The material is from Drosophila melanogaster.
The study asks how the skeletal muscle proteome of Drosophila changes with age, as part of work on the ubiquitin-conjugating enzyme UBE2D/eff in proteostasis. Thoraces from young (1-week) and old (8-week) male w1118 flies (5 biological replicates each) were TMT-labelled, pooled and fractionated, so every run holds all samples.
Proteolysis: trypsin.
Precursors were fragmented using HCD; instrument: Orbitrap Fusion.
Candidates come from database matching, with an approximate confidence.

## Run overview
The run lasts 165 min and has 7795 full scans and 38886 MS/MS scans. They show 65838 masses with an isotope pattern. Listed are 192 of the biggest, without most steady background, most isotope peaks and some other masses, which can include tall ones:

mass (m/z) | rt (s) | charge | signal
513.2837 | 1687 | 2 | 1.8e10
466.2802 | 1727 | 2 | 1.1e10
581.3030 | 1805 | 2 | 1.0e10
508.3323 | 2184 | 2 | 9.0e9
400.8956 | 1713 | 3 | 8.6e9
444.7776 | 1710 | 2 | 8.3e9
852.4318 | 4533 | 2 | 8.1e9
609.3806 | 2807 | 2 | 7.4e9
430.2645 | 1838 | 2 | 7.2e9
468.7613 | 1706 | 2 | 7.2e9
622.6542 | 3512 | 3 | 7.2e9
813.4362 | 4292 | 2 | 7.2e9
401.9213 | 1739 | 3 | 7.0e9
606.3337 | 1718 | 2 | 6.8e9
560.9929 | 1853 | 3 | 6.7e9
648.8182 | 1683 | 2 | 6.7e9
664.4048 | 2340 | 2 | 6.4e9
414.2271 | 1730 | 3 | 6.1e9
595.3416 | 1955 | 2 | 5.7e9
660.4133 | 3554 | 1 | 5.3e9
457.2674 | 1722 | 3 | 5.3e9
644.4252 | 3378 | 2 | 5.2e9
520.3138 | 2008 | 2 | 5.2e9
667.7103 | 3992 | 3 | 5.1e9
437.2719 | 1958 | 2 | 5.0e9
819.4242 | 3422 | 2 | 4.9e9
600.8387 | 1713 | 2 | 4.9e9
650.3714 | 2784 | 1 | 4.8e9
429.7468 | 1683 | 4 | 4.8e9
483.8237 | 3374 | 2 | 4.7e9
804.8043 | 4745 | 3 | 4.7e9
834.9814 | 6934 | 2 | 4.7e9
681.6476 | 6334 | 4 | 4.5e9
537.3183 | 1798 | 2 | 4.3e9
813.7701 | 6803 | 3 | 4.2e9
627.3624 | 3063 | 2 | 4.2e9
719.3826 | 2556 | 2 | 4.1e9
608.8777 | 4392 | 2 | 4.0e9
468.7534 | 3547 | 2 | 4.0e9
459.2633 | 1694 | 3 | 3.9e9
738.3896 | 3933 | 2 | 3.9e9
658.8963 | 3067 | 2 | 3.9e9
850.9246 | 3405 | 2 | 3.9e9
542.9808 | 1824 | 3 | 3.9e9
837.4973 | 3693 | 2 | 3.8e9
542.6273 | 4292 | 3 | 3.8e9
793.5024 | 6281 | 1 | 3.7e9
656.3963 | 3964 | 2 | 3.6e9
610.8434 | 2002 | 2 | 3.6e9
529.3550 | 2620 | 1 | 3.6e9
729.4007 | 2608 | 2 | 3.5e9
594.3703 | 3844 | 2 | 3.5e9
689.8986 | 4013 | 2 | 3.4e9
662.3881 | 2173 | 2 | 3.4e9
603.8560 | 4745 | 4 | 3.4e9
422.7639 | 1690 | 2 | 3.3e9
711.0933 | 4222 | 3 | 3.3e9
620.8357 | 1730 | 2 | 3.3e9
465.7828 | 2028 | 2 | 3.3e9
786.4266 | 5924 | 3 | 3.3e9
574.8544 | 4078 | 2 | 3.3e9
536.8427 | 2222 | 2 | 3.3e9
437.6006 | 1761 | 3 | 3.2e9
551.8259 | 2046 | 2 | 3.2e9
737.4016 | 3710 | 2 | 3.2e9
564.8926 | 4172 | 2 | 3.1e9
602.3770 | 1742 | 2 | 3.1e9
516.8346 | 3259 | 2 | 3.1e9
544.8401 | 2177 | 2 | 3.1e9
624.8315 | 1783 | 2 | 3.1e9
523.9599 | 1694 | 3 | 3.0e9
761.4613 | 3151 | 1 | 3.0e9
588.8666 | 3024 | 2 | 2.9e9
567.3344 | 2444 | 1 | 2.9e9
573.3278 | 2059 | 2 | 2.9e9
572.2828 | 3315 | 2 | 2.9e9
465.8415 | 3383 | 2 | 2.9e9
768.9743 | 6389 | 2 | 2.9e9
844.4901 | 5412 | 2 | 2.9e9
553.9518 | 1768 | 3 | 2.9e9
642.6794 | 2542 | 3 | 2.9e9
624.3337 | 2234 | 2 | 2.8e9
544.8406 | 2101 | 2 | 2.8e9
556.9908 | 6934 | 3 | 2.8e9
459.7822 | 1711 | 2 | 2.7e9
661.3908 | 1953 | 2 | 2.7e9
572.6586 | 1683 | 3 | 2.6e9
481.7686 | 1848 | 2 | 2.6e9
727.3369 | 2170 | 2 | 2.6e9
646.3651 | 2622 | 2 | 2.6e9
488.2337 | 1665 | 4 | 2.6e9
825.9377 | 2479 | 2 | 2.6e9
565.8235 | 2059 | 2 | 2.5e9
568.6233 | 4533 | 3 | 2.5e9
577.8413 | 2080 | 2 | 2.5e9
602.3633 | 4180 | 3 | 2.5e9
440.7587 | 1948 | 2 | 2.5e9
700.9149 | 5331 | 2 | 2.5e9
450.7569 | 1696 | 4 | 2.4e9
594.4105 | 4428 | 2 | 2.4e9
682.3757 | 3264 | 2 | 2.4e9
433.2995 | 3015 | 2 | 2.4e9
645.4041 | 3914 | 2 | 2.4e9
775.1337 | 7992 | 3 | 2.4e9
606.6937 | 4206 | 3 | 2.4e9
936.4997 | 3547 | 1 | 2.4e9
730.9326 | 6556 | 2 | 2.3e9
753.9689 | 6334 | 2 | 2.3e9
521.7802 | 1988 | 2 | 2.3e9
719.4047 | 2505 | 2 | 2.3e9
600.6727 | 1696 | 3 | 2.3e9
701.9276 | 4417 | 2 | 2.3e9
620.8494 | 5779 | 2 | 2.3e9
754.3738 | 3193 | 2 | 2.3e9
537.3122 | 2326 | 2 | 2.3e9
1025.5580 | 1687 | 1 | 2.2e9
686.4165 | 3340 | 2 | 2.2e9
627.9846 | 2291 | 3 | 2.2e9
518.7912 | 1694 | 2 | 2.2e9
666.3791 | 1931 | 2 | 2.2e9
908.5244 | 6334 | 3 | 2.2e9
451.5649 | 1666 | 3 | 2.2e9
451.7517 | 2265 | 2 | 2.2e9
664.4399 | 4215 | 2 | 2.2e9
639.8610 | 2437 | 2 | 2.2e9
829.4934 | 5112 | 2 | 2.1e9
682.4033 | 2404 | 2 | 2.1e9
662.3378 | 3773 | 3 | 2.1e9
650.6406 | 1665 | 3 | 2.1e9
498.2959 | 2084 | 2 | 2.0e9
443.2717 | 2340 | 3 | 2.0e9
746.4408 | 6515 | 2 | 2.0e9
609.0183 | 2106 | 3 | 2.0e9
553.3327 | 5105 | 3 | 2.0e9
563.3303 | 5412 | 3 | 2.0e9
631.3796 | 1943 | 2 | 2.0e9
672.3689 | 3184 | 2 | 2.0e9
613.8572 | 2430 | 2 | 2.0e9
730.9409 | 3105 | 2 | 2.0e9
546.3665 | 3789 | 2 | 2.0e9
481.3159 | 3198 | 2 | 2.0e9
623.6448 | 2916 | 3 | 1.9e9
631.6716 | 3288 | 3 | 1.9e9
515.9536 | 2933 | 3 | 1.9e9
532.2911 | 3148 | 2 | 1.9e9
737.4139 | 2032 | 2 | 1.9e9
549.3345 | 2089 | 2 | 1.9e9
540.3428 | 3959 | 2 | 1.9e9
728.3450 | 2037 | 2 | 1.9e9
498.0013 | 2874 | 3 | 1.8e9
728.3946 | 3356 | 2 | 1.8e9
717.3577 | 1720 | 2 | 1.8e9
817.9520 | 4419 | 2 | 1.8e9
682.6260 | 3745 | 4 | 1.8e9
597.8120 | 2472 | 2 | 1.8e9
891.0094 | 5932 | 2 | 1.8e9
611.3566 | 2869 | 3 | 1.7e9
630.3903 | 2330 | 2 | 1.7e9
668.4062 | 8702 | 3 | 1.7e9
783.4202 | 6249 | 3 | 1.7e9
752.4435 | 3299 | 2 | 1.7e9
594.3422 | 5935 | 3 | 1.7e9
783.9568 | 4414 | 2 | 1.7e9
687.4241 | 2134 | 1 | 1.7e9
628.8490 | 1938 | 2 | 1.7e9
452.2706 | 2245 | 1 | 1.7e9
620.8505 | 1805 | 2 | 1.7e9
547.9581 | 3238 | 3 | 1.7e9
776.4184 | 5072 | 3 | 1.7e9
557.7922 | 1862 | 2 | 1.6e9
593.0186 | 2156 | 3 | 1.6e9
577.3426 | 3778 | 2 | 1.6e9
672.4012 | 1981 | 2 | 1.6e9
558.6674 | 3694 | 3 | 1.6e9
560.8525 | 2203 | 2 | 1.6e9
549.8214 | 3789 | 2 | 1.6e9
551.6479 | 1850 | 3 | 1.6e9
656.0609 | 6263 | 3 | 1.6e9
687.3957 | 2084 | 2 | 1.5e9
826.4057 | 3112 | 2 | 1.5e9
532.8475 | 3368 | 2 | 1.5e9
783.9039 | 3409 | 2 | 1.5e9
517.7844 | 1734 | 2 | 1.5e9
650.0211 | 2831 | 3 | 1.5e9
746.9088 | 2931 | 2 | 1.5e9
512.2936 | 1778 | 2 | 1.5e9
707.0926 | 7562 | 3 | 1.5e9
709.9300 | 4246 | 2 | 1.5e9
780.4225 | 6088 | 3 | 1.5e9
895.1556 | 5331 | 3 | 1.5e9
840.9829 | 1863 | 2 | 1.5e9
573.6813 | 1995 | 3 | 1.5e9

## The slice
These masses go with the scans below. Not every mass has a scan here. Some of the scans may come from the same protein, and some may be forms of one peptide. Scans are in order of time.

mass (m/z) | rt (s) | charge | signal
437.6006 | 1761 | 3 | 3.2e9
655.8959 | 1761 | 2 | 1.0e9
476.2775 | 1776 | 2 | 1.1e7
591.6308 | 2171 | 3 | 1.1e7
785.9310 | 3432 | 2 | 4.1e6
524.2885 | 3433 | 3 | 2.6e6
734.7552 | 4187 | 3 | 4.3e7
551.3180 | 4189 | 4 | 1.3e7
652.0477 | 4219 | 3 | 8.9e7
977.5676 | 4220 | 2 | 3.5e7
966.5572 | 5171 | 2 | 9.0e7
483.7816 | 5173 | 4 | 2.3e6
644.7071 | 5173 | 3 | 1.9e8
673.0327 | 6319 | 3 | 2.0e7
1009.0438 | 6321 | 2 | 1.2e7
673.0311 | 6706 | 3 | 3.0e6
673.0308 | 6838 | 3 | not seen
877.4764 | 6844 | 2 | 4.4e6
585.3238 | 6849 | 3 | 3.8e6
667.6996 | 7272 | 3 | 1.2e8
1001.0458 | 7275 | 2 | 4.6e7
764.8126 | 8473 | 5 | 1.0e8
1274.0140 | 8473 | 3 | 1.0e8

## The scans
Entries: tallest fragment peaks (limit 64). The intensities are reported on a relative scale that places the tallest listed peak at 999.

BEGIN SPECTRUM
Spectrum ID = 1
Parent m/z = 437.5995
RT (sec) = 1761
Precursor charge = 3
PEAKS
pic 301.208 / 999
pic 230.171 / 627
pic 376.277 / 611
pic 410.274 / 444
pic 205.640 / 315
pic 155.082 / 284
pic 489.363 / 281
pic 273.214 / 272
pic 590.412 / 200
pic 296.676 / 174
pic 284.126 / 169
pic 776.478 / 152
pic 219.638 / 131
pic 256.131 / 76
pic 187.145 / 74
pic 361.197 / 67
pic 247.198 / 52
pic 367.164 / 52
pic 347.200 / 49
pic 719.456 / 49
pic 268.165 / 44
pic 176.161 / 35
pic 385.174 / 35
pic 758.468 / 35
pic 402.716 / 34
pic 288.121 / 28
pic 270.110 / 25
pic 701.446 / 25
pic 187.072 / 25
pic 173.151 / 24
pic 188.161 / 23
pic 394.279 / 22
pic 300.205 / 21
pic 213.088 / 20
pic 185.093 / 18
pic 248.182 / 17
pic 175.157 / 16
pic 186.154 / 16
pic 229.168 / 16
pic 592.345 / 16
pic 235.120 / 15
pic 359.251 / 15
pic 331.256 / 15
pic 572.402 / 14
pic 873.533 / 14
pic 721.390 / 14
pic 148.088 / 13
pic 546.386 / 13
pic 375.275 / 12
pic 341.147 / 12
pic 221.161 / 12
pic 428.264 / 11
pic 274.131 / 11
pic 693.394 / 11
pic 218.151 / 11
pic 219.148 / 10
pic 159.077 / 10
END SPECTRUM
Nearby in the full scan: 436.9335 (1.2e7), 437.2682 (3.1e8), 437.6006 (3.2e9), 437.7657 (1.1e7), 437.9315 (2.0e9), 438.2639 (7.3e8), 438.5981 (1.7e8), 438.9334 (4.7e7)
Possible peptides:
- (tmt)-AHPGETLK(tmt) (99%)
What each peak is:
int. PG	155.08
int. GE-CO	159.08
int. GE	187.07
b2(2+)	219.64
intact tag	230.17
int. HP	235.12
b3(2+)	268.17
int. GET-H2O	270.11
a1	273.21
int. PGE	284.13
int. GET	288.12
b4(2+)	296.68
b1	301.21
y1-NH3	359.25
b5(2+)	361.20
y1	376.28
int. PGET	385.17
b6-H2O(2+)	402.72
a2	410.27
y6-H2O(2+)	428.26
y2	489.36
y3-H2O	572.40
y3	590.41
b4	592.35
a5	693.39
y4-H2O	701.45
y4	719.46
b5	721.39
y5-H2O	758.47
y5	776.48
y6	873.53

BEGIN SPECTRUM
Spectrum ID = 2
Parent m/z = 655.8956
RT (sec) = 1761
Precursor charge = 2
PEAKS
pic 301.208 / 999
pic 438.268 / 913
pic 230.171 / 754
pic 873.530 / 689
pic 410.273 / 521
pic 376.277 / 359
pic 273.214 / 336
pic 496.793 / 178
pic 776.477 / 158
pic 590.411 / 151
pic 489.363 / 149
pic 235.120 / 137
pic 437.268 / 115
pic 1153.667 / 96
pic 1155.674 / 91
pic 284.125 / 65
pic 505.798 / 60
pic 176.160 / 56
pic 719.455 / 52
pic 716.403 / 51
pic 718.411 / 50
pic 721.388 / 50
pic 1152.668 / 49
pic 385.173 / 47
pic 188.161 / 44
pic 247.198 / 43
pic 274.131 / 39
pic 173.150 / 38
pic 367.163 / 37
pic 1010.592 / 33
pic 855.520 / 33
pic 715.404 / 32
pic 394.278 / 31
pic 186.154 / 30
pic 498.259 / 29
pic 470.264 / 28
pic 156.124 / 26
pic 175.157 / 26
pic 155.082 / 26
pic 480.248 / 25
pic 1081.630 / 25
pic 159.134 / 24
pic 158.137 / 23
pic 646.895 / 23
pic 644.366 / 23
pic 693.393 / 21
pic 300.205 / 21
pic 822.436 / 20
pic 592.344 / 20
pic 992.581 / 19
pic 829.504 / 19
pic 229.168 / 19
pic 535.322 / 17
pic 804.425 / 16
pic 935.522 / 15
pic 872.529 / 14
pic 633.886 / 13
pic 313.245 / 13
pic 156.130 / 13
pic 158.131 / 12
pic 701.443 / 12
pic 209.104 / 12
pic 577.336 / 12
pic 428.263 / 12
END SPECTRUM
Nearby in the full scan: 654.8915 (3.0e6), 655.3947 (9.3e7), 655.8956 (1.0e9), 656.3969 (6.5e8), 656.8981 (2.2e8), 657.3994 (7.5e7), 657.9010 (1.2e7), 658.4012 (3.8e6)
Same neutral mass as scan 1, in a different charge state and at about the same time. Shared peaks include scan 1's b4, b5, y1, y2, y3, y4, y5 and y6.
Possible peptides:
- (tmt)-AHPGETLK(tmt) (99%)
What each peak is:
int. PG	155.08
intact tag	230.17
int. HP	235.12
a1	273.21
int. PGE	284.13
b1	301.21
y1	376.28
int. PGET	385.17
a2	410.27
y6-H2O(2+)	428.26
y6(2+)	437.27
b2	438.27
y2	489.36
y7-H2O(2+)	496.79
int. PGETL	498.26
y7(2+)	505.80
b3	535.32
y3	590.41
b4	592.34
prec-H2O(2+)	646.90
a5	693.39
y4-H2O	701.44
y4	719.46
b5	721.39
y5	776.48
b6-H2O	804.43
b6	822.44
y6-H2O	855.52
y6	873.53
b7	935.52
y7-H2O	992.58
y7	1010.59

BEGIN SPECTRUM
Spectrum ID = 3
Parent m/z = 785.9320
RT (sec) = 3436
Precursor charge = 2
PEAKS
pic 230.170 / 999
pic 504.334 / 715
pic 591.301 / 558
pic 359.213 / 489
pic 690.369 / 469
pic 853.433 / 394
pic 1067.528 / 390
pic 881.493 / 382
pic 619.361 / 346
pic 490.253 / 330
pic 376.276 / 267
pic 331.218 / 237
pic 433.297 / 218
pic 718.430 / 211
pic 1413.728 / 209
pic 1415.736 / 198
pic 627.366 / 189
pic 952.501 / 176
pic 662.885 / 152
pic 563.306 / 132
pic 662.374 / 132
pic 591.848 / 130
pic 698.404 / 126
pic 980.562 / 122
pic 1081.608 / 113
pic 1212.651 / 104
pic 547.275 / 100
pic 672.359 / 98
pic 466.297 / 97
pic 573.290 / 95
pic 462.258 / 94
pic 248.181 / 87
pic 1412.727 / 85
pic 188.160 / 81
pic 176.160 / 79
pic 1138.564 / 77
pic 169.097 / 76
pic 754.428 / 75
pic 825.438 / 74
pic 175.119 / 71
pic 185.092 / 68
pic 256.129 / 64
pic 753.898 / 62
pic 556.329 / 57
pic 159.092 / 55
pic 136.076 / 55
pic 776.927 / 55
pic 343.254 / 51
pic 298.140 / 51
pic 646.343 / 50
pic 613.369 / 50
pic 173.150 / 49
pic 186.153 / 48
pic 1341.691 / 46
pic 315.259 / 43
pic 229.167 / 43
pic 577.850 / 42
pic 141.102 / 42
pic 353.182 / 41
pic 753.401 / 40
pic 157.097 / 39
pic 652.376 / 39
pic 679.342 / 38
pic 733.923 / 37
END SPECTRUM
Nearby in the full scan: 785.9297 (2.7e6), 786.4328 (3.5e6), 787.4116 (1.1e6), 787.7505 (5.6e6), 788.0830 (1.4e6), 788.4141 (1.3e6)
Possible peptides:
- (tmt)-EMTVYVDAGK(tmt) (99%)
What each peak is:
immonium Y	136.08
intact tag	230.17
a1	331.22
b1	359.21
y1	376.28
y2	433.30
a2	462.26
b2	490.25
y3	504.33
a3	563.31
b3-H2O	573.29
b3	591.30
y4	619.36
a4	662.37
b4-H2O	672.36
b4	690.37
y5	718.43
prec-H2O(2+)	776.93
a5	825.44
b5	853.43
y6	881.49
b6	952.50
y7	980.56
b7	1067.53
y8	1081.61
b8	1138.56
y9	1212.65

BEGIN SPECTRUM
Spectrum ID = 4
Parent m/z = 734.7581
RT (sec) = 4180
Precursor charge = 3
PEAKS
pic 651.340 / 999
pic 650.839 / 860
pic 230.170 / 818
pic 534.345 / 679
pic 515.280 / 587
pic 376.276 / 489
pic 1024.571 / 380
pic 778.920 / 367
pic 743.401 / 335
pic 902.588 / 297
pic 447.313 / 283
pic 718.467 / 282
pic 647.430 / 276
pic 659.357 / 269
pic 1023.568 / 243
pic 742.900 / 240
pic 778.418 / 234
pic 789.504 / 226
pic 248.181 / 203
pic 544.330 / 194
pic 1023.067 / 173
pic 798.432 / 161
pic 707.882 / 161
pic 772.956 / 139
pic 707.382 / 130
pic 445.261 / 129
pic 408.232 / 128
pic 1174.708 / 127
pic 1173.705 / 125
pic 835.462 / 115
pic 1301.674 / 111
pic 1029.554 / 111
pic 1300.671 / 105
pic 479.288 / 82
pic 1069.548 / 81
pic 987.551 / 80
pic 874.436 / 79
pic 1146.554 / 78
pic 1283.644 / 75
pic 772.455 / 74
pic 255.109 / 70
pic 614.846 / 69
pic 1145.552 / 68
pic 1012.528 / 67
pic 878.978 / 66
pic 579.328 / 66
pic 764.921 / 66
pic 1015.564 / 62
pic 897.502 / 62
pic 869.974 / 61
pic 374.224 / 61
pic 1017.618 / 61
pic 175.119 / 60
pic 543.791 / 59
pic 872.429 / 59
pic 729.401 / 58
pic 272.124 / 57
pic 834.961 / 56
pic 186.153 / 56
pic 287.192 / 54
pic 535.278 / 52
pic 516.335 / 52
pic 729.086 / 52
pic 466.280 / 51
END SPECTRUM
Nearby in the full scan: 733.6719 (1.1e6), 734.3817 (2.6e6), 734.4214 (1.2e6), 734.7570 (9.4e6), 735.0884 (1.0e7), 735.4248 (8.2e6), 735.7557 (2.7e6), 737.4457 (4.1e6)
Possible peptides:
- (tmt)-GSAVDRVDGVDIAAISAK(tmt) (99%)
What each peak is:
intact tag	230.17
int. VDG	272.12
b1	287.19
b2	374.22
y1	376.28
b6(2+)	408.23
b3	445.26
y2	447.31
b8(2+)	515.28
y3-H2O	516.34
y3	534.35
b9-NH3(2+)	535.28
b9(2+)	543.79
b4	544.33
y4	647.43
b11(2+)	650.84
b11(2+)+i	651.34
b5	659.36
b12(2+)	707.38
b12(2+)+i	707.88
y5	718.47
prec-NH3(3+)	729.09
b13(2+)	742.90
b13(2+)+i	743.40
y13(2+)	772.46
b14(2+)	778.42
b14(2+)+i	778.92
y6	789.50
b6-NH3	798.43
b15(2+)	834.96
b7-NH3	897.50
y7	902.59
b8-NH3	1012.53
y8	1017.62
b8	1029.55
b9-NH3	1069.55
y10	1173.71
y10+i	1174.71
b11-NH3	1283.64
b11	1300.67
b11+i	1301.67

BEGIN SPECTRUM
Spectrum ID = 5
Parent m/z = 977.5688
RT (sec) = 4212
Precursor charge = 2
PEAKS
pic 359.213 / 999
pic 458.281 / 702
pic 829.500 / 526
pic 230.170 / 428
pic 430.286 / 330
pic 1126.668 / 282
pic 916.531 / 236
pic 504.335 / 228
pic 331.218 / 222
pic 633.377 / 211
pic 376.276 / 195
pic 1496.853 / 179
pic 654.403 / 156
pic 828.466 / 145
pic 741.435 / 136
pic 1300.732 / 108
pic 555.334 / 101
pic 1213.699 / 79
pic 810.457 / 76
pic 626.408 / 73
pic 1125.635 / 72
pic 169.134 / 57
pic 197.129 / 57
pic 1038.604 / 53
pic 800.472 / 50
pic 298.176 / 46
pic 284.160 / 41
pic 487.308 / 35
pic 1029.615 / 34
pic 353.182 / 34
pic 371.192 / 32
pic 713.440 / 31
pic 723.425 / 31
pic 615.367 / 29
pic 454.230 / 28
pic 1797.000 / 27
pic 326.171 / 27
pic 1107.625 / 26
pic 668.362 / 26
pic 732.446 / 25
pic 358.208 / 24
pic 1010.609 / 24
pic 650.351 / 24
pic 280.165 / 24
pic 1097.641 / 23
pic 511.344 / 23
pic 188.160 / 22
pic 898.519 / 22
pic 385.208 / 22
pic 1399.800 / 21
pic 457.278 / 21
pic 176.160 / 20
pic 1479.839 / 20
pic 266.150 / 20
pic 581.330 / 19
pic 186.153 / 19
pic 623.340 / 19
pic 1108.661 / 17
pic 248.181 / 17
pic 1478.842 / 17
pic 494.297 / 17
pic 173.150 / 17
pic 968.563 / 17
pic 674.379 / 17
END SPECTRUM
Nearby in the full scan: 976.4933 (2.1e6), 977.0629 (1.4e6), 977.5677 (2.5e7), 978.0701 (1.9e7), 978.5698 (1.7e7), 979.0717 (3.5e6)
Possible peptides:
- (tmt)-EVPVSSPLSPVEQK(tmt) (99%)
What each peak is:
int. VP-CO	169.13
int. VP	197.13
intact tag	230.17
int. PVS-H2O	266.15
int. SPL-H2O	280.17
int. PVS	284.16
int. SPL	298.18
int. PVE	326.17
a1	331.22
b1	359.21
int. PVSS	371.19
y1	376.28
int. SSPL	385.21
a2	430.29
int. PVEQ	454.23
b2	458.28
y2-NH3	487.31
int. PLSPV	494.30
y2	504.34
b3	555.33
int. PVSSPL	581.33
y3-H2O	615.37
int. PLSPVE	623.34
a4	626.41
y3	633.38
b4	654.40
a5	713.44
b5-H2O	723.43
y4	732.45
b5	741.44
a6	800.47
b6-H2O	810.46
b6	828.47
y5	829.50
y6-H2O	898.52
y6	916.53
prec-H2O(2+)	968.56
a8	1010.61
y7	1029.62
b8	1038.60
a9	1097.64
b9-H2O	1107.63
y8-H2O	1108.66
b9	1125.64
y8	1126.67
y9	1213.70
y10	1300.73
y11	1399.80
y12-H2O	1478.84
y12-NH3	1479.84
y12	1496.85

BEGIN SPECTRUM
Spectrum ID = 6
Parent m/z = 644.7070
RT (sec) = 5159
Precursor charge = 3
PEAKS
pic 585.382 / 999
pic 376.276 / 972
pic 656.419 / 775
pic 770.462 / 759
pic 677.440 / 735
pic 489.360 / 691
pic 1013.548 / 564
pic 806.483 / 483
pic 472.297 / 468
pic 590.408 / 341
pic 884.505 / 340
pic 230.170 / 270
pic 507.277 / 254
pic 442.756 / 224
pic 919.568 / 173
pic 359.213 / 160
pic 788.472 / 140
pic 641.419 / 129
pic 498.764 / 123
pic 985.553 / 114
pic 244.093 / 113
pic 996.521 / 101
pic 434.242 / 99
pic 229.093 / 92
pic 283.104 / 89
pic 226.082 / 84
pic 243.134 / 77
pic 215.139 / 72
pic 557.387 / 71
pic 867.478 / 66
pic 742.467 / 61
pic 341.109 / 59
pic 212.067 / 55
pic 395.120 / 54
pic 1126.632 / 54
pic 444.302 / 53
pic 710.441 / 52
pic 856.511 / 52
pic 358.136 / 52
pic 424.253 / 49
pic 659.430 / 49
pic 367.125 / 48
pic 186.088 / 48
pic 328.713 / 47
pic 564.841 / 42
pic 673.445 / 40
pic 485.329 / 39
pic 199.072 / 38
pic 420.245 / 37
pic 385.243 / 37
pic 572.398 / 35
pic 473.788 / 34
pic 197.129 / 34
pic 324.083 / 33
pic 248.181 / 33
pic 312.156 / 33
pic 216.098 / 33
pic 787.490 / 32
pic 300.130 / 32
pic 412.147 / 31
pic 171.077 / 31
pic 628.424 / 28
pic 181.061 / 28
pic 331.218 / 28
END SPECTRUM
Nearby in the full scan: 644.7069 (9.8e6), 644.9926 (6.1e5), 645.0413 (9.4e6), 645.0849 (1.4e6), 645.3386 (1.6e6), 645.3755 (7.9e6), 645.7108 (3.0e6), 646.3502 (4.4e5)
Possible peptides:
- (tmt)-ELLANNELESTLK(tmt) (99%)
What each peak is:
int. AN	186.09
int. TL-H2O	197.13
int. TL	215.14
int. NE-CO	216.10
int. NE-H2O	226.08
int. NN	229.09
intact tag	230.17
int. EL	243.13
int. NE	244.09
int. ANN	300.13
a1	331.22
int. NNE	358.14
b1	359.21
y1	376.28
a2	444.30
b2	472.30
y2	489.36
a3	557.39
y3-H2O	572.40
b3	585.38
y3	590.41
a4	628.42
b4	656.42
y4-H2O	659.43
y4	677.44
a5	742.47
b5	770.46
y5-H2O	788.47
y5	806.48
a6	856.51
b6-NH3	867.48
b6	884.51
y6	919.57
a7	985.55
b7-NH3	996.52
b7	1013.55
b8	1126.63

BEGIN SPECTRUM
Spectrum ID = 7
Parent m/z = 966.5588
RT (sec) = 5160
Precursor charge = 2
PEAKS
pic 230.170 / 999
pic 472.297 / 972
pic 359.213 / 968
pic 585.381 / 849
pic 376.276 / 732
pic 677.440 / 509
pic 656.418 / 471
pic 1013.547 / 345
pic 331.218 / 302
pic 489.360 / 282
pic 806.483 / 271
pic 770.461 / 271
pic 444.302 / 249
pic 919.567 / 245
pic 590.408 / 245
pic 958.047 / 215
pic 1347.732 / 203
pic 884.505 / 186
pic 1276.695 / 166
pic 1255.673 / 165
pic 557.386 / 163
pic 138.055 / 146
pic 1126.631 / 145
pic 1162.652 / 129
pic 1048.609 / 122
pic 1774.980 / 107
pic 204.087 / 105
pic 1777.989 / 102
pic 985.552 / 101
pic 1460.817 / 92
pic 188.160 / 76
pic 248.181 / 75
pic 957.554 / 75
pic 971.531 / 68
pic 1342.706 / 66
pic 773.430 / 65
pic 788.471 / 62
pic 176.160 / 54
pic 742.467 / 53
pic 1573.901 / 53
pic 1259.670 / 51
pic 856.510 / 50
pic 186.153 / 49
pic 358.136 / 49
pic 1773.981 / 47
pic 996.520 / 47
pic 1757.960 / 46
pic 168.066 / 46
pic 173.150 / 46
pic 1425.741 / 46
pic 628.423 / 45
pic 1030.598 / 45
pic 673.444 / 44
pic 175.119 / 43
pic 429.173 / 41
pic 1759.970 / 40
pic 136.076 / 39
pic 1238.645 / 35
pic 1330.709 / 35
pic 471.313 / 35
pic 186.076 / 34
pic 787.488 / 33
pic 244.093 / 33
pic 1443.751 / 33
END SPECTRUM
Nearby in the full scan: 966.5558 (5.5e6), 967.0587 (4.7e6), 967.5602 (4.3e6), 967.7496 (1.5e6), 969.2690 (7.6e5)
The same neutral mass as scan 6, in a different charge state and at about the same time. The peaks in common include scan 6's b7, b8, y1, y2, y3, y4, y5 and y6.
Possible peptides:
- (tmt)-ELLANNELESTLK(tmt) (99%)
What each peak is:
intact tag	230.17
int. NE	244.09
a1	331.22
int. NNE	358.14
b1	359.21
y1	376.28
int. ANNE	429.17
a2	444.30
b2	472.30
y2	489.36
a3	557.39
b3	585.38
y3	590.41
a4	628.42
b4	656.42
y4	677.44
a5	742.47
b5	770.46
y5-H2O	788.47
y5	806.48
a6	856.51
b6	884.51
y6	919.57
prec-H2O(2+)	957.55
prec-NH3(2+)	958.05
a7	985.55
b7-NH3	996.52
b7	1013.55
y7-H2O	1030.60
y7	1048.61
b8	1126.63
y8	1162.65
b9-NH3	1238.65
b9	1255.67
y9-NH3	1259.67
y9	1276.70
y10-NH3	1330.71
b10	1342.71
y10	1347.73
b11-H2O	1425.74
b11	1443.75
y11	1460.82
y12	1573.90

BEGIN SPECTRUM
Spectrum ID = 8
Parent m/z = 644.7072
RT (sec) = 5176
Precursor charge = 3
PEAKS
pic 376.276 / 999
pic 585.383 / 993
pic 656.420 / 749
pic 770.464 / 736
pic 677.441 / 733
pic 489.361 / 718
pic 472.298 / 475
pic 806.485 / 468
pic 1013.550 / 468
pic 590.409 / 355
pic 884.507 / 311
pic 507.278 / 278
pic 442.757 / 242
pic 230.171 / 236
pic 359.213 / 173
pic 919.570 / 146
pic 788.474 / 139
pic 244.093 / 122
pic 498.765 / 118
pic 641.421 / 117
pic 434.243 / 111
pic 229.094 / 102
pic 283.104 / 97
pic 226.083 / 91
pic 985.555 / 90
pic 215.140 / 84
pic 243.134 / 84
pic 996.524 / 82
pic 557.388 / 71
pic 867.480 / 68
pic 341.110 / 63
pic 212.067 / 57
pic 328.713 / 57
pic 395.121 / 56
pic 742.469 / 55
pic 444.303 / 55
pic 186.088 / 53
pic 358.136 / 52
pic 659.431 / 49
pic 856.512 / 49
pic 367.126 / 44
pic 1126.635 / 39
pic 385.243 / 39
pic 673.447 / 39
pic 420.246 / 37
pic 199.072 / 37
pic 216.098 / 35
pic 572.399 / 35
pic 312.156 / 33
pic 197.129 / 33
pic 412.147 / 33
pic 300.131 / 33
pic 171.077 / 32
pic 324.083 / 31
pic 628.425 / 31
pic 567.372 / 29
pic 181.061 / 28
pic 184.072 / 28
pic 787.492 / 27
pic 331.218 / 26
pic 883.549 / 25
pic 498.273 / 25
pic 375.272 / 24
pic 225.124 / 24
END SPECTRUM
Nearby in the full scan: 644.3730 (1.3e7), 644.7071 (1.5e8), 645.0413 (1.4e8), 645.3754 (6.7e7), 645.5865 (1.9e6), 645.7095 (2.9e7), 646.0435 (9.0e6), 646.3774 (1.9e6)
Same precursor as scan 6 and at about the same time. Shared peaks include that scan's b7, b8, y1, y2, y3, y4, y5 and y6.
Possible peptides:
- (tmt)-ELLANNELESTLK(tmt) (99%)
What each peak is:
int. AN	186.09
int. TL-H2O	197.13
int. TL	215.14
int. NE-CO	216.10
int. EL-H2O	225.12
int. NE-H2O	226.08
int. NN	229.09
intact tag	230.17
int. EL	243.13
int. NE	244.09
int. ANN	300.13
a1	331.22
int. NNE	358.14
b1	359.21
y1	376.28
a2	444.30
b2	472.30
y2	489.36
a3	557.39
b3-H2O	567.37
y3-H2O	572.40
b3	585.38
y3	590.41
a4	628.43
b4	656.42
y4-H2O	659.43
y4	677.44
a5	742.47
b5	770.46
y5-H2O	788.47
y5	806.49
a6	856.51
b6-NH3	867.48
b6	884.51
y6	919.57
a7	985.56
b7-NH3	996.52
b7	1013.55
b8	1126.64

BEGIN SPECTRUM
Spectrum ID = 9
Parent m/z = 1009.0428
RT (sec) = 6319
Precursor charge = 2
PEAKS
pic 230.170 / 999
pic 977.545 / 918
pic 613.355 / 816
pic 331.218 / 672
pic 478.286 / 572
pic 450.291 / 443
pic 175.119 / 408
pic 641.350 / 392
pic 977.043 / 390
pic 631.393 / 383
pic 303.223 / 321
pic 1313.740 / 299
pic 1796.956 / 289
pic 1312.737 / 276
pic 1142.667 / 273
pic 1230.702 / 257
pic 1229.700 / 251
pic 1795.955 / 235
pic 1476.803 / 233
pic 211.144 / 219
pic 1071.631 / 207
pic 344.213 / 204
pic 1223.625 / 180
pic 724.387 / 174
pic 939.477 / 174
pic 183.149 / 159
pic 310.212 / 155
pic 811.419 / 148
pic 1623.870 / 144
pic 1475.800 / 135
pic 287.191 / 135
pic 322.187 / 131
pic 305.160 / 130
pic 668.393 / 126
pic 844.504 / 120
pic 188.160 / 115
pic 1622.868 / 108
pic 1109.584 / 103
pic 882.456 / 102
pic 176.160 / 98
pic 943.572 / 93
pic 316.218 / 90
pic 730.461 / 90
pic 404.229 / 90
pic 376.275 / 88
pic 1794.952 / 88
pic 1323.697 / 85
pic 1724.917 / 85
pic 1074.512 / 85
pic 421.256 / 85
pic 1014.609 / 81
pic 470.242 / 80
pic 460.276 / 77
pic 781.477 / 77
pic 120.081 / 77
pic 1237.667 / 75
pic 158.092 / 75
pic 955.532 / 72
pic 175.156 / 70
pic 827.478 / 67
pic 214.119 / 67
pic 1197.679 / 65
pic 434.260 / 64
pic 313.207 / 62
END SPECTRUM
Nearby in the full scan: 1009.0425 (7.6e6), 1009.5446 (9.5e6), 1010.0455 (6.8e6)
Possible peptides:
- (tmt)-TFYM(ox)SAGAVNVPIVFR (99%)
What each peak is:
immonium F	120.08
y1-NH3	158.09
y1	175.12
int. PI-CO	183.15
int. PI	211.14
int. VN	214.12
intact tag	230.17
a1	303.22
y2-NH3	305.16
int. VPI	310.21
y2	322.19
b1	331.22
y3-NH3	404.23
y3	421.26
a2	450.29
b2-H2O	460.28
b2	478.29
a3	613.36
y5	631.39
b3	641.35
b4-CH4SO	724.39
y6	730.46
b5-CH4SO	811.42
y7-NH3	827.48
y7	844.50
b6-CH4SO	882.46
b7-CH4SO	939.48
y8	943.57
prec-CH4SO(2+)	977.04
y9	1014.61
y10	1071.63
b8	1074.51
b9-CH4SO	1109.58
y11	1142.67
b10-CH4SO	1223.63
y12	1229.70
y12+i	1230.70
y13-CH4SO	1312.74
y13-CH4SO+i	1313.74
y14-CH4SO	1475.80
y14-CH4SO+i	1476.80
y15-CH4SO	1622.87
y15-CH4SO+i	1623.87

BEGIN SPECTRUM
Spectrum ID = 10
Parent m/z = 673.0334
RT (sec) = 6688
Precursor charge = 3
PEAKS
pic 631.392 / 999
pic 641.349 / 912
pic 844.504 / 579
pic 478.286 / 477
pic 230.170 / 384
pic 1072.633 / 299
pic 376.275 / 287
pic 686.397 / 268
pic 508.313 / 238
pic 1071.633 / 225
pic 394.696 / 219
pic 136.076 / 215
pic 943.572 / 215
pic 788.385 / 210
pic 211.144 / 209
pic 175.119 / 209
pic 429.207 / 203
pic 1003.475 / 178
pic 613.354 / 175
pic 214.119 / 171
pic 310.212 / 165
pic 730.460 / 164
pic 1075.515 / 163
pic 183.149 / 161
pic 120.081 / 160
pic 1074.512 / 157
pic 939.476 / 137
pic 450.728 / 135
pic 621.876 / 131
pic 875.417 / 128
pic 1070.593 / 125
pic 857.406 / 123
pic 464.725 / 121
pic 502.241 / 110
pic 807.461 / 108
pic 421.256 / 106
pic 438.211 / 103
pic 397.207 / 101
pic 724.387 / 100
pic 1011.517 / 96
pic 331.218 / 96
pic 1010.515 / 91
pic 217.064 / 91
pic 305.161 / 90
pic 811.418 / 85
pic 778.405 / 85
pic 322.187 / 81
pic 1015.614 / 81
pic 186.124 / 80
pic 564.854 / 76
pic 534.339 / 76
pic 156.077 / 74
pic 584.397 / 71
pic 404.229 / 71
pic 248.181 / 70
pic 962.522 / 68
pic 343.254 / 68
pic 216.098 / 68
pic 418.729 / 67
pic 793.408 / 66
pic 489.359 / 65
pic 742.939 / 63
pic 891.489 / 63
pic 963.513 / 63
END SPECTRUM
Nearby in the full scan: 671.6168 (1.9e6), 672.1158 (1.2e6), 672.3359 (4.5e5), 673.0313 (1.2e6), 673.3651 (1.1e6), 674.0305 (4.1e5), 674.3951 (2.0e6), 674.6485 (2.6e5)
The same neutral mass as scan 9, in a different charge state, but 6 min later. Shared peaks include scan 9's y1, y2, y3, y5, y6, y7, y8 and y10.
Possible peptides:
- (tmt)-TFYM(ox)SAGAVNVPIVFR (99%)
What each peak is:
immonium F	120.08
immonium Y	136.08
y1	175.12
int. PI-CO	183.15
int. VN-CO	186.12
int. PI	211.14
int. VN	214.12
int. SAG	216.10
intact tag	230.17
y2-NH3	305.16
int. VPI	310.21
y2	322.19
b1	331.22
y3-NH3	404.23
y3	421.26
b2	478.29
y4	534.34
a3	613.35
y5	631.39
b3	641.35
b4-CH4SO	724.39
y6	730.46
b4	788.39
b5-CH4SO	811.42
y7	844.50
b5-H2O	857.41
b5	875.42
b7-CH4SO	939.48
y8	943.57
b7	1003.48
b8-CH4SO	1010.52
b8-CH4SO+i	1011.52
y10	1071.63
y10+i	1072.63
b8	1074.51
b8+i	1075.52

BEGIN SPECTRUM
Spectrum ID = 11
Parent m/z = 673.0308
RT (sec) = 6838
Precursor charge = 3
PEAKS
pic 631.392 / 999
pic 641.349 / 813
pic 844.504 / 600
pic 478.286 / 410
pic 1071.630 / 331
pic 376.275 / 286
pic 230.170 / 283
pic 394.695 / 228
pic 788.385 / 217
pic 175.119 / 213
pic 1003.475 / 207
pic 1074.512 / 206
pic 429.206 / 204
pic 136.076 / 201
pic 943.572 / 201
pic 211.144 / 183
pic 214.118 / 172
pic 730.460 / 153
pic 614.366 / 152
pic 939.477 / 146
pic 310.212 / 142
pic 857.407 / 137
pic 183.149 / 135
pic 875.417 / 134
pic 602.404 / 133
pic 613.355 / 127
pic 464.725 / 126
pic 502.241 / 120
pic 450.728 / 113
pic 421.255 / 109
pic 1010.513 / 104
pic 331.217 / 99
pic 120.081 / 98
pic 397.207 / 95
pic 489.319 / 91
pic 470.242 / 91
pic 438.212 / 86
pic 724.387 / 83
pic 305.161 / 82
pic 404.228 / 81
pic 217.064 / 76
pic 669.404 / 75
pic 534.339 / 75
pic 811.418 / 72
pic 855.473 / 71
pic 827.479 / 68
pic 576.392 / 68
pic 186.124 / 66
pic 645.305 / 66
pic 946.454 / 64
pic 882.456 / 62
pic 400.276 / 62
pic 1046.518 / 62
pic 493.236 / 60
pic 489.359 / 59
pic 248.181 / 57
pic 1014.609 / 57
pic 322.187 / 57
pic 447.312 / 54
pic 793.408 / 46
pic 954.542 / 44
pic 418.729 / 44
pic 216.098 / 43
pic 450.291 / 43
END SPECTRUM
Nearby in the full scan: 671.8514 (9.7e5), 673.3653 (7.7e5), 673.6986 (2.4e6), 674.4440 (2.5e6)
Same neutral mass as scan 9, in a different charge state, but 9 min later. The peaks in common include scan 9's y2, y3, y5, y6, y7, y8, y9 and y10.
Possible peptides:
- (tmt)-TFYM(ox)SAGAVNVPIVFR (99%)
What each peak is:
immonium F	120.08
immonium Y	136.08
y1	175.12
int. PI-CO	183.15
int. VN-CO	186.12
int. PI	211.14
int. VN	214.12
int. SAG	216.10
intact tag	230.17
y2-NH3	305.16
int. VPI	310.21
y2	322.19
b1	331.22
y3-NH3	404.23
y3	421.26
a2	450.29
b2	478.29
y4	534.34
a3	613.36
y5-NH3	614.37
y5	631.39
b3	641.35
b4-CH4SO	724.39
y6	730.46
b4	788.39
b5-CH4SO	811.42
y7-NH3	827.48
y7	844.50
b5-H2O	857.41
b5	875.42
b6-CH4SO	882.46
b7-CH4SO	939.48
y8	943.57
b6	946.45
b7	1003.48
b8-CH4SO	1010.51
y9	1014.61
a8	1046.52
y10	1071.63
b8	1074.51

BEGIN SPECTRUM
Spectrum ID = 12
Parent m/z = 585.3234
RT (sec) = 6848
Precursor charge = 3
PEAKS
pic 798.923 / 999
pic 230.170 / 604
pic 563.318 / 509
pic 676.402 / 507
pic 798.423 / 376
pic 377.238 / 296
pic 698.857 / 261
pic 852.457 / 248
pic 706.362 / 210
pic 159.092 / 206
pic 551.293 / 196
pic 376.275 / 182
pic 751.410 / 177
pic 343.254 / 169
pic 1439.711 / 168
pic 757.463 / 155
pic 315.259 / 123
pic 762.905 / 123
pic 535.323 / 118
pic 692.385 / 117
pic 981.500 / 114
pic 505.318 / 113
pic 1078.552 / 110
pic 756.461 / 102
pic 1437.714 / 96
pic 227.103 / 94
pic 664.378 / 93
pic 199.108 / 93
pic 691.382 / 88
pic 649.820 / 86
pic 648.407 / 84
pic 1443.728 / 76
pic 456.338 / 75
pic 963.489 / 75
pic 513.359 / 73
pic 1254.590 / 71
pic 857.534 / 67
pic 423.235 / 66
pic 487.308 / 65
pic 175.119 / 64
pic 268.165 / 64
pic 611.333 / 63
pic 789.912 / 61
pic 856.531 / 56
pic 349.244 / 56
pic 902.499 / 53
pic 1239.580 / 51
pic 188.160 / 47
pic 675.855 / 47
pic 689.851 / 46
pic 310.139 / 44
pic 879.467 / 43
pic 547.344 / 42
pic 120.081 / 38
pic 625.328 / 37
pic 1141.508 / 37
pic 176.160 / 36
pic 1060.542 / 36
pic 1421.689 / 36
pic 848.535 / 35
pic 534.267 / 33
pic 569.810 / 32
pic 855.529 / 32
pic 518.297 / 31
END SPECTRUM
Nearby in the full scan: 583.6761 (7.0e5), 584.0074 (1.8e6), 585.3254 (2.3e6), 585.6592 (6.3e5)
Possible peptides:
- (tmt)-FWLPETSIQTFR (99%)
What each peak is:
immonium F	120.08
immonium W	159.09
y1	175.12
intact tag	230.17
a1	349.24
b1	377.24
y3	423.24
y4-NH3	534.27
a2	535.32
y4	551.29
b2	563.32
a3	648.41
y5	664.38
b3	676.40
y6	751.41
y7	852.46
b5	902.50
y8-H2O	963.49
y8	981.50
y9-H2O	1060.54
y9	1078.55

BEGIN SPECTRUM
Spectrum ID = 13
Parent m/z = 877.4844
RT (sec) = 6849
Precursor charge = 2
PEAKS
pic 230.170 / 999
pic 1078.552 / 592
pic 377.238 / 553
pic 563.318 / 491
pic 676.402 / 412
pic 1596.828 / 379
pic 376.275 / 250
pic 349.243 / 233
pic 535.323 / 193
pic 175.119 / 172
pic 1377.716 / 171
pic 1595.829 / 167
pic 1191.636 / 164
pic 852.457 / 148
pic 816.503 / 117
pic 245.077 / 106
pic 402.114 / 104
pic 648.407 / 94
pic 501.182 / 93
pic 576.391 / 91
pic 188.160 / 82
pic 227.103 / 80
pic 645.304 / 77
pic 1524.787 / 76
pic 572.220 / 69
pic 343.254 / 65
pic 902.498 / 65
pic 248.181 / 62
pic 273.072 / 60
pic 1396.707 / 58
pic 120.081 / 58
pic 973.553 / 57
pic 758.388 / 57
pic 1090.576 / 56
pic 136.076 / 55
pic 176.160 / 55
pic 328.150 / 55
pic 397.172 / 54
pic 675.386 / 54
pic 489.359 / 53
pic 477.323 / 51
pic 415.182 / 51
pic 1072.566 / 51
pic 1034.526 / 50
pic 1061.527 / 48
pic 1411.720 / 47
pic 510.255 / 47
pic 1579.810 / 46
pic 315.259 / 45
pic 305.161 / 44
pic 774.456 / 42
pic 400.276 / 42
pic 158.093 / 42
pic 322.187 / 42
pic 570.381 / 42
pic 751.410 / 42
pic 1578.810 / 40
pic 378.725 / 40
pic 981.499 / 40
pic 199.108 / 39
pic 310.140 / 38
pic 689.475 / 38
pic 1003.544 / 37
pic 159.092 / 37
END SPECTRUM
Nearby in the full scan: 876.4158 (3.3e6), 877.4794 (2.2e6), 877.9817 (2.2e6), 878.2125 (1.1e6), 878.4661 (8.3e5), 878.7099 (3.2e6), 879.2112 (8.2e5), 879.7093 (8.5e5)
Same neutral mass as scan 12, at another charge and at about the same time. Recurring here: scan 12's b2, b3, b5, y1, y6, y7, y8 and y9.
Possible peptides:
- (tmt)-FWLPETSIQTFR (90%)
What each peak is:
immonium F	120.08
y1-NH3	158.09
immonium W	159.09
y1	175.12
int. PE-CO	199.11
int. PE	227.10
intact tag	230.17
y2-NH3	305.16
int. PET-H2O	310.14
y2	322.19
int. PET	328.15
a1	349.24
b1	377.24
int. PETS	415.18
a2	535.32
b2	563.32
a3	648.41
b3	676.40
y6	751.41
y7	852.46
b5	902.50
y8	981.50
b6	1003.54
y9-NH3	1061.53
b7-H2O	1072.57
y9	1078.55
b7	1090.58
y10	1191.64
y11	1377.72

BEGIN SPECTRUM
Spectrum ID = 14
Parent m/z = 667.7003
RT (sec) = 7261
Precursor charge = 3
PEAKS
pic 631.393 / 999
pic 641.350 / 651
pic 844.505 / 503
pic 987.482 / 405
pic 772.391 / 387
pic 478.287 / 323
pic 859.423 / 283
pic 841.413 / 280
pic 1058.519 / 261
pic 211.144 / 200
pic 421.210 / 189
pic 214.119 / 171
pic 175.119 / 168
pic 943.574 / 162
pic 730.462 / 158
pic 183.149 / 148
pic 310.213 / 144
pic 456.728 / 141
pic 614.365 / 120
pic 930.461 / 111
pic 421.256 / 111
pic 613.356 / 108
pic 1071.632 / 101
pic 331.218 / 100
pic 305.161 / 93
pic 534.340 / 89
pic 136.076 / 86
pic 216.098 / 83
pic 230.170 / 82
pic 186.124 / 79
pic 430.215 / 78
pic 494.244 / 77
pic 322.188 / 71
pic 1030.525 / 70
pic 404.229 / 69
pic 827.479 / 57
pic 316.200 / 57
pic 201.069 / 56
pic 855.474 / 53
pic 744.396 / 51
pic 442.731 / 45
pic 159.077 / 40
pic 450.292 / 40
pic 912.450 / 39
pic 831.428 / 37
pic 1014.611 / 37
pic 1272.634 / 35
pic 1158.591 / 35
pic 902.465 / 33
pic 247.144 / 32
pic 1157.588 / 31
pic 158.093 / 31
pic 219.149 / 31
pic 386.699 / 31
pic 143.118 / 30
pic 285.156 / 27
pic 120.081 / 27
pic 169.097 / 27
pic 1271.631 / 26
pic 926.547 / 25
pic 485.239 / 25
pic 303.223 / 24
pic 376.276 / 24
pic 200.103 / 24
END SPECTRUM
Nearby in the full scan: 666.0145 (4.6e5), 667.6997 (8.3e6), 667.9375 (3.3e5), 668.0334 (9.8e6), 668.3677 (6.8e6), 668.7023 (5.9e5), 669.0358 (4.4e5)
Against scan 11, the neutral mass is about 15.99 Da lighter. The peaks in common include scan 11's y3, y4, y5, y6, y7, y8, y9 and y10. Moved by the same mass: that scan's b4 to 772.39, b5 to 859.42, b6 to 930.46, b7 to 987.48, b8 to 1058.52.
Possible peptides:
- (tmt)-TFYMSAGAVNVPIVFR (99%)
What each peak is:
immonium F	120.08
immonium Y	136.08
y1-NH3	158.09
int. SA	159.08
y1	175.12
int. PI-CO	183.15
int. VN-CO	186.12
int. AGA	200.10
int. PI	211.14
int. VN	214.12
int. SAG	216.10
int. VF-CO	219.15
intact tag	230.17
int. VF	247.14
int. AVN	285.16
a1	303.22
y2-NH3	305.16
int. VPI	310.21
y5(2+)	316.20
y2	322.19
b1	331.22
y3-NH3	404.23
y3	421.26
a2	450.29
b2	478.29
y4	534.34
a3	613.36
y5-NH3	614.37
y5	631.39
b3	641.35
y6	730.46
a4	744.40
b4	772.39
y7-NH3	827.48
a5	831.43
b5-H2O	841.41
y7	844.51
b5	859.42
a6	902.47
b6-H2O	912.45
y8-NH3	926.55
b6	930.46
y8	943.57
b7	987.48
y9	1014.61
a8	1030.53
b8	1058.52
y10	1071.63
b9	1157.59
b9+i	1158.59
b10	1271.63
b10+i	1272.63

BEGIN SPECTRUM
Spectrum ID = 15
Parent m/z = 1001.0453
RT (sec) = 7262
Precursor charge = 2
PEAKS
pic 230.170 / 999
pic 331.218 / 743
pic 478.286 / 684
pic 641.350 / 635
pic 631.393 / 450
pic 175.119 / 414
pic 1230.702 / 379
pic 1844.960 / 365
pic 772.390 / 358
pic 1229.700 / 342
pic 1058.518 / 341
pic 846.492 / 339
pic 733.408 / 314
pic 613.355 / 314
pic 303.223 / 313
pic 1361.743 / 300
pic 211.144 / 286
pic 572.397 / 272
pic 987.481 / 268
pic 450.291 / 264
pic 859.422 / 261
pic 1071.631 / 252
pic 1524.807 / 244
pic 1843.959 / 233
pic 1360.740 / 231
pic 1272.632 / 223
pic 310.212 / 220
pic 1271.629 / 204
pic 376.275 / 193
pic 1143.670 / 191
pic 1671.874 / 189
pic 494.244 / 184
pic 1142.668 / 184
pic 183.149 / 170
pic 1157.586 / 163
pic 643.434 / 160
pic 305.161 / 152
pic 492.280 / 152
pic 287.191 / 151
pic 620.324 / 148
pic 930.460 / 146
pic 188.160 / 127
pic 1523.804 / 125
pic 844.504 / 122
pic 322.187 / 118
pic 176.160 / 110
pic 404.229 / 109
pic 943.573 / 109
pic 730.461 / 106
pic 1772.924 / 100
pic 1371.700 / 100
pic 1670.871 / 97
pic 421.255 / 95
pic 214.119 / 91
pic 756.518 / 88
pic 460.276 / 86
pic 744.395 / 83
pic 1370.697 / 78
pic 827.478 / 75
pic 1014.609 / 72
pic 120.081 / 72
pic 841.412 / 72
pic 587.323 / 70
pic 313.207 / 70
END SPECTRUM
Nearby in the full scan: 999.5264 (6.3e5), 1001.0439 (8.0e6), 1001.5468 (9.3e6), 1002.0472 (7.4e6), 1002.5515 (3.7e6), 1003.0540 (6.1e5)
Same neutral mass as scan 14, in a different charge state and at about the same time. Shared peaks include scan 14's y2, y3, y5, y6, y7, y8, y9 and y10.
Possible peptides:
- (tmt)-TFYMSAGAVNVPIVFR (99%)
What each peak is:
immonium F	120.08
y1	175.12
int. PI-CO	183.15
int. PI	211.14
int. VN	214.12
intact tag	230.17
a1	303.22
y2-NH3	305.16
int. VPI	310.21
y2	322.19
b1	331.22
y3-NH3	404.23
y3	421.26
a2	450.29
b2-H2O	460.28
b2	478.29
a3	613.36
y5	631.39
b3	641.35
y6	730.46
a4	744.40
b4	772.39
y7-NH3	827.48
b5-H2O	841.41
y7	844.50
b5	859.42
b6	930.46
y8	943.57
b7	987.48
y9	1014.61
b8	1058.52
y10	1071.63
y11	1142.67
y11+i	1143.67
b9	1157.59
y12	1229.70
y12+i	1230.70
b10	1271.63
b10+i	1272.63
y13	1360.74
y13+i	1361.74
b11	1370.70
b11+i	1371.70
y14	1523.80
y15	1670.87
y15+i	1671.87

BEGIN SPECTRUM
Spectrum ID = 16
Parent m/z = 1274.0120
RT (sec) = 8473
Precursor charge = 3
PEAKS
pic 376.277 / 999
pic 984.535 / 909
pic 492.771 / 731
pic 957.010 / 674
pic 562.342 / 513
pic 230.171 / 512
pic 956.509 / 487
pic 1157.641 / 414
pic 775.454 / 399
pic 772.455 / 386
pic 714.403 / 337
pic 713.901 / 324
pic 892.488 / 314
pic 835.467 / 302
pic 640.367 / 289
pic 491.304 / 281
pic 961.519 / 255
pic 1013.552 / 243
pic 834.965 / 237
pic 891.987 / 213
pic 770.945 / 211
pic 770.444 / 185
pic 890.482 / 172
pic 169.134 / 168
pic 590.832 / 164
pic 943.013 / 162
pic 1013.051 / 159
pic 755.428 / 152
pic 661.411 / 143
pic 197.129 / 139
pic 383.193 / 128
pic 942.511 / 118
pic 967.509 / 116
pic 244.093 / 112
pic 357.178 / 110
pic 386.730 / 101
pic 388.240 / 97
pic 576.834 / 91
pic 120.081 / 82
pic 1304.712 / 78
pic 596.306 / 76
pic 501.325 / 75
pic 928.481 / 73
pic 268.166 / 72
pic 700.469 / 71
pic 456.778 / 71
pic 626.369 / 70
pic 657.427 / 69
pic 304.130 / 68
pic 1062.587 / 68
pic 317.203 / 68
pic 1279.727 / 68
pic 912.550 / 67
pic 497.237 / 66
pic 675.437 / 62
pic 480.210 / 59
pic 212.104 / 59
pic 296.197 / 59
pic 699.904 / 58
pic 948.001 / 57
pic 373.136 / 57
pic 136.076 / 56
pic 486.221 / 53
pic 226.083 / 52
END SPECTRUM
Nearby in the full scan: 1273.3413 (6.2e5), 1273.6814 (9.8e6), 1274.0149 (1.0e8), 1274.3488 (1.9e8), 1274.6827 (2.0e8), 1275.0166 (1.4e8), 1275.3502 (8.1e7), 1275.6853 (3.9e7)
Possible peptides:
- (tmt)-SAIRDPDPVVFLENELVYGTAFPVADNVADK(tmt) (99%)
What each peak is:
immonium F	120.08
immonium Y	136.08
int. PV-CO	169.13
int. PV	197.13
int. EN-H2O	226.08
intact tag	230.17
int. EN	244.09
int. PVA	268.17
int. PVV	296.20
b1	317.20
int. LEN	357.18
int. ENE	373.14
y1	376.28
int. PVAD	383.19
b5(2+)	386.73
b2	388.24
int. LENE	486.22
y2	491.30
b7(2+)	492.77
int. PVADN	497.24
b3	501.33
y3	562.34
b9(2+)	590.83
int. PVADNV	596.31
b10(2+)	640.37
b4	657.43
y4	661.41
b11(2+)	713.90
b11(2+)+i	714.40
b5-NH3	755.43
b12(2+)	770.44
b12(2+)+i	770.95
b5	772.46
y5	775.45
b13(2+)	834.97
b13(2+)+i	835.47
y6	890.48
b14(2+)	891.99
b14(2+)+i	892.49
b15-NH3(2+)	948.00
b15(2+)	956.51
b15(2+)+i	957.01
y7	961.52
b7-NH3	967.51
b7	984.54
b16(2+)	1013.05
b16(2+)+i	1013.55
b17(2+)	1062.59
y9	1157.64
b10	1279.73
y10	1304.71

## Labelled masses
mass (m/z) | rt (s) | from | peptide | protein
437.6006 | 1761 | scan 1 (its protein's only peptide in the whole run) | (tmt)-AHPGETLK(tmt) | Chchd3 (rests on one peptide)
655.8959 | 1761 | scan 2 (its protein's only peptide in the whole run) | (tmt)-AHPGETLK(tmt) | Chchd3 (rests on one peptide)
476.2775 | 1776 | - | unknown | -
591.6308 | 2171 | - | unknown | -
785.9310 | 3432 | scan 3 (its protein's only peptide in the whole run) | (tmt)-EMTVYVDAGK(tmt) | opm (rests on one peptide)
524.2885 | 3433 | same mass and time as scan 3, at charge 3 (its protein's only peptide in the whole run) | (tmt)-EMTVYVDAGK(tmt) | opm (rests on one peptide)
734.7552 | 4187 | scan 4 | (tmt)-GSAVDRVDGVDIAAISAK(tmt) | Grx3
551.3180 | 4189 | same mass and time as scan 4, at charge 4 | (tmt)-GSAVDRVDGVDIAAISAK(tmt) | Grx3
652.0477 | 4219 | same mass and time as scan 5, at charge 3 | (tmt)-EVPVSSPLSPVEQK(tmt) | CAP
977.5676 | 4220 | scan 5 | (tmt)-EVPVSSPLSPVEQK(tmt) | CAP
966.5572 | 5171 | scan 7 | (tmt)-ELLANNELESTLK(tmt) | Grx3
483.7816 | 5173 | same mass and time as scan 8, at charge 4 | (tmt)-ELLANNELESTLK(tmt) | Grx3
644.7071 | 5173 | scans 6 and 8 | (tmt)-ELLANNELESTLK(tmt) | Grx3
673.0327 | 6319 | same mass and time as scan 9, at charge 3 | (tmt)-TFYM(ox)SAGAVNVPIVFR | Pdhb
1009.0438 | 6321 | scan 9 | (tmt)-TFYM(ox)SAGAVNVPIVFR | Pdhb
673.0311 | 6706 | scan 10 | (tmt)-TFYM(ox)SAGAVNVPIVFR | Pdhb
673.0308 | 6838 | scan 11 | (tmt)-TFYM(ox)SAGAVNVPIVFR | Pdhb
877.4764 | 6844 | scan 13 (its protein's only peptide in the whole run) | (tmt)-FWLPETSIQTFR | ClC-b (rests on one peptide)
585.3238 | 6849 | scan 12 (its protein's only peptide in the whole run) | (tmt)-FWLPETSIQTFR | ClC-b (rests on one peptide)
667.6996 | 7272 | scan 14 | (tmt)-TFYMSAGAVNVPIVFR | Pdhb
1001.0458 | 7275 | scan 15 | (tmt)-TFYMSAGAVNVPIVFR | Pdhb
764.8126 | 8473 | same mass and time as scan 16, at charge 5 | (tmt)-SAIRDPDPVVFLENELVYGTAFPVADNVADK(tmt) | Pdhb
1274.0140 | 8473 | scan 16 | (tmt)-SAIRDPDPVVFLENELVYGTAFPVADNVADK(tmt) | Pdhb

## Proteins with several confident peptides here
- Scans 4, 6, 7 and 8: 2 peptides of LD40224p (Grx3, Q9VJZ6). These scans cover residues 83-100 and 203-215 of its 216 residues.
- Scans 9, 10, 11, 14, 15 and 16: 2 peptides of Pyruvate dehydrogenase E1 component subunit beta, mitochondrial (Pdhb, Q7K5K3). These scans cover residues 126-141 and 185-215 of its 365 residues.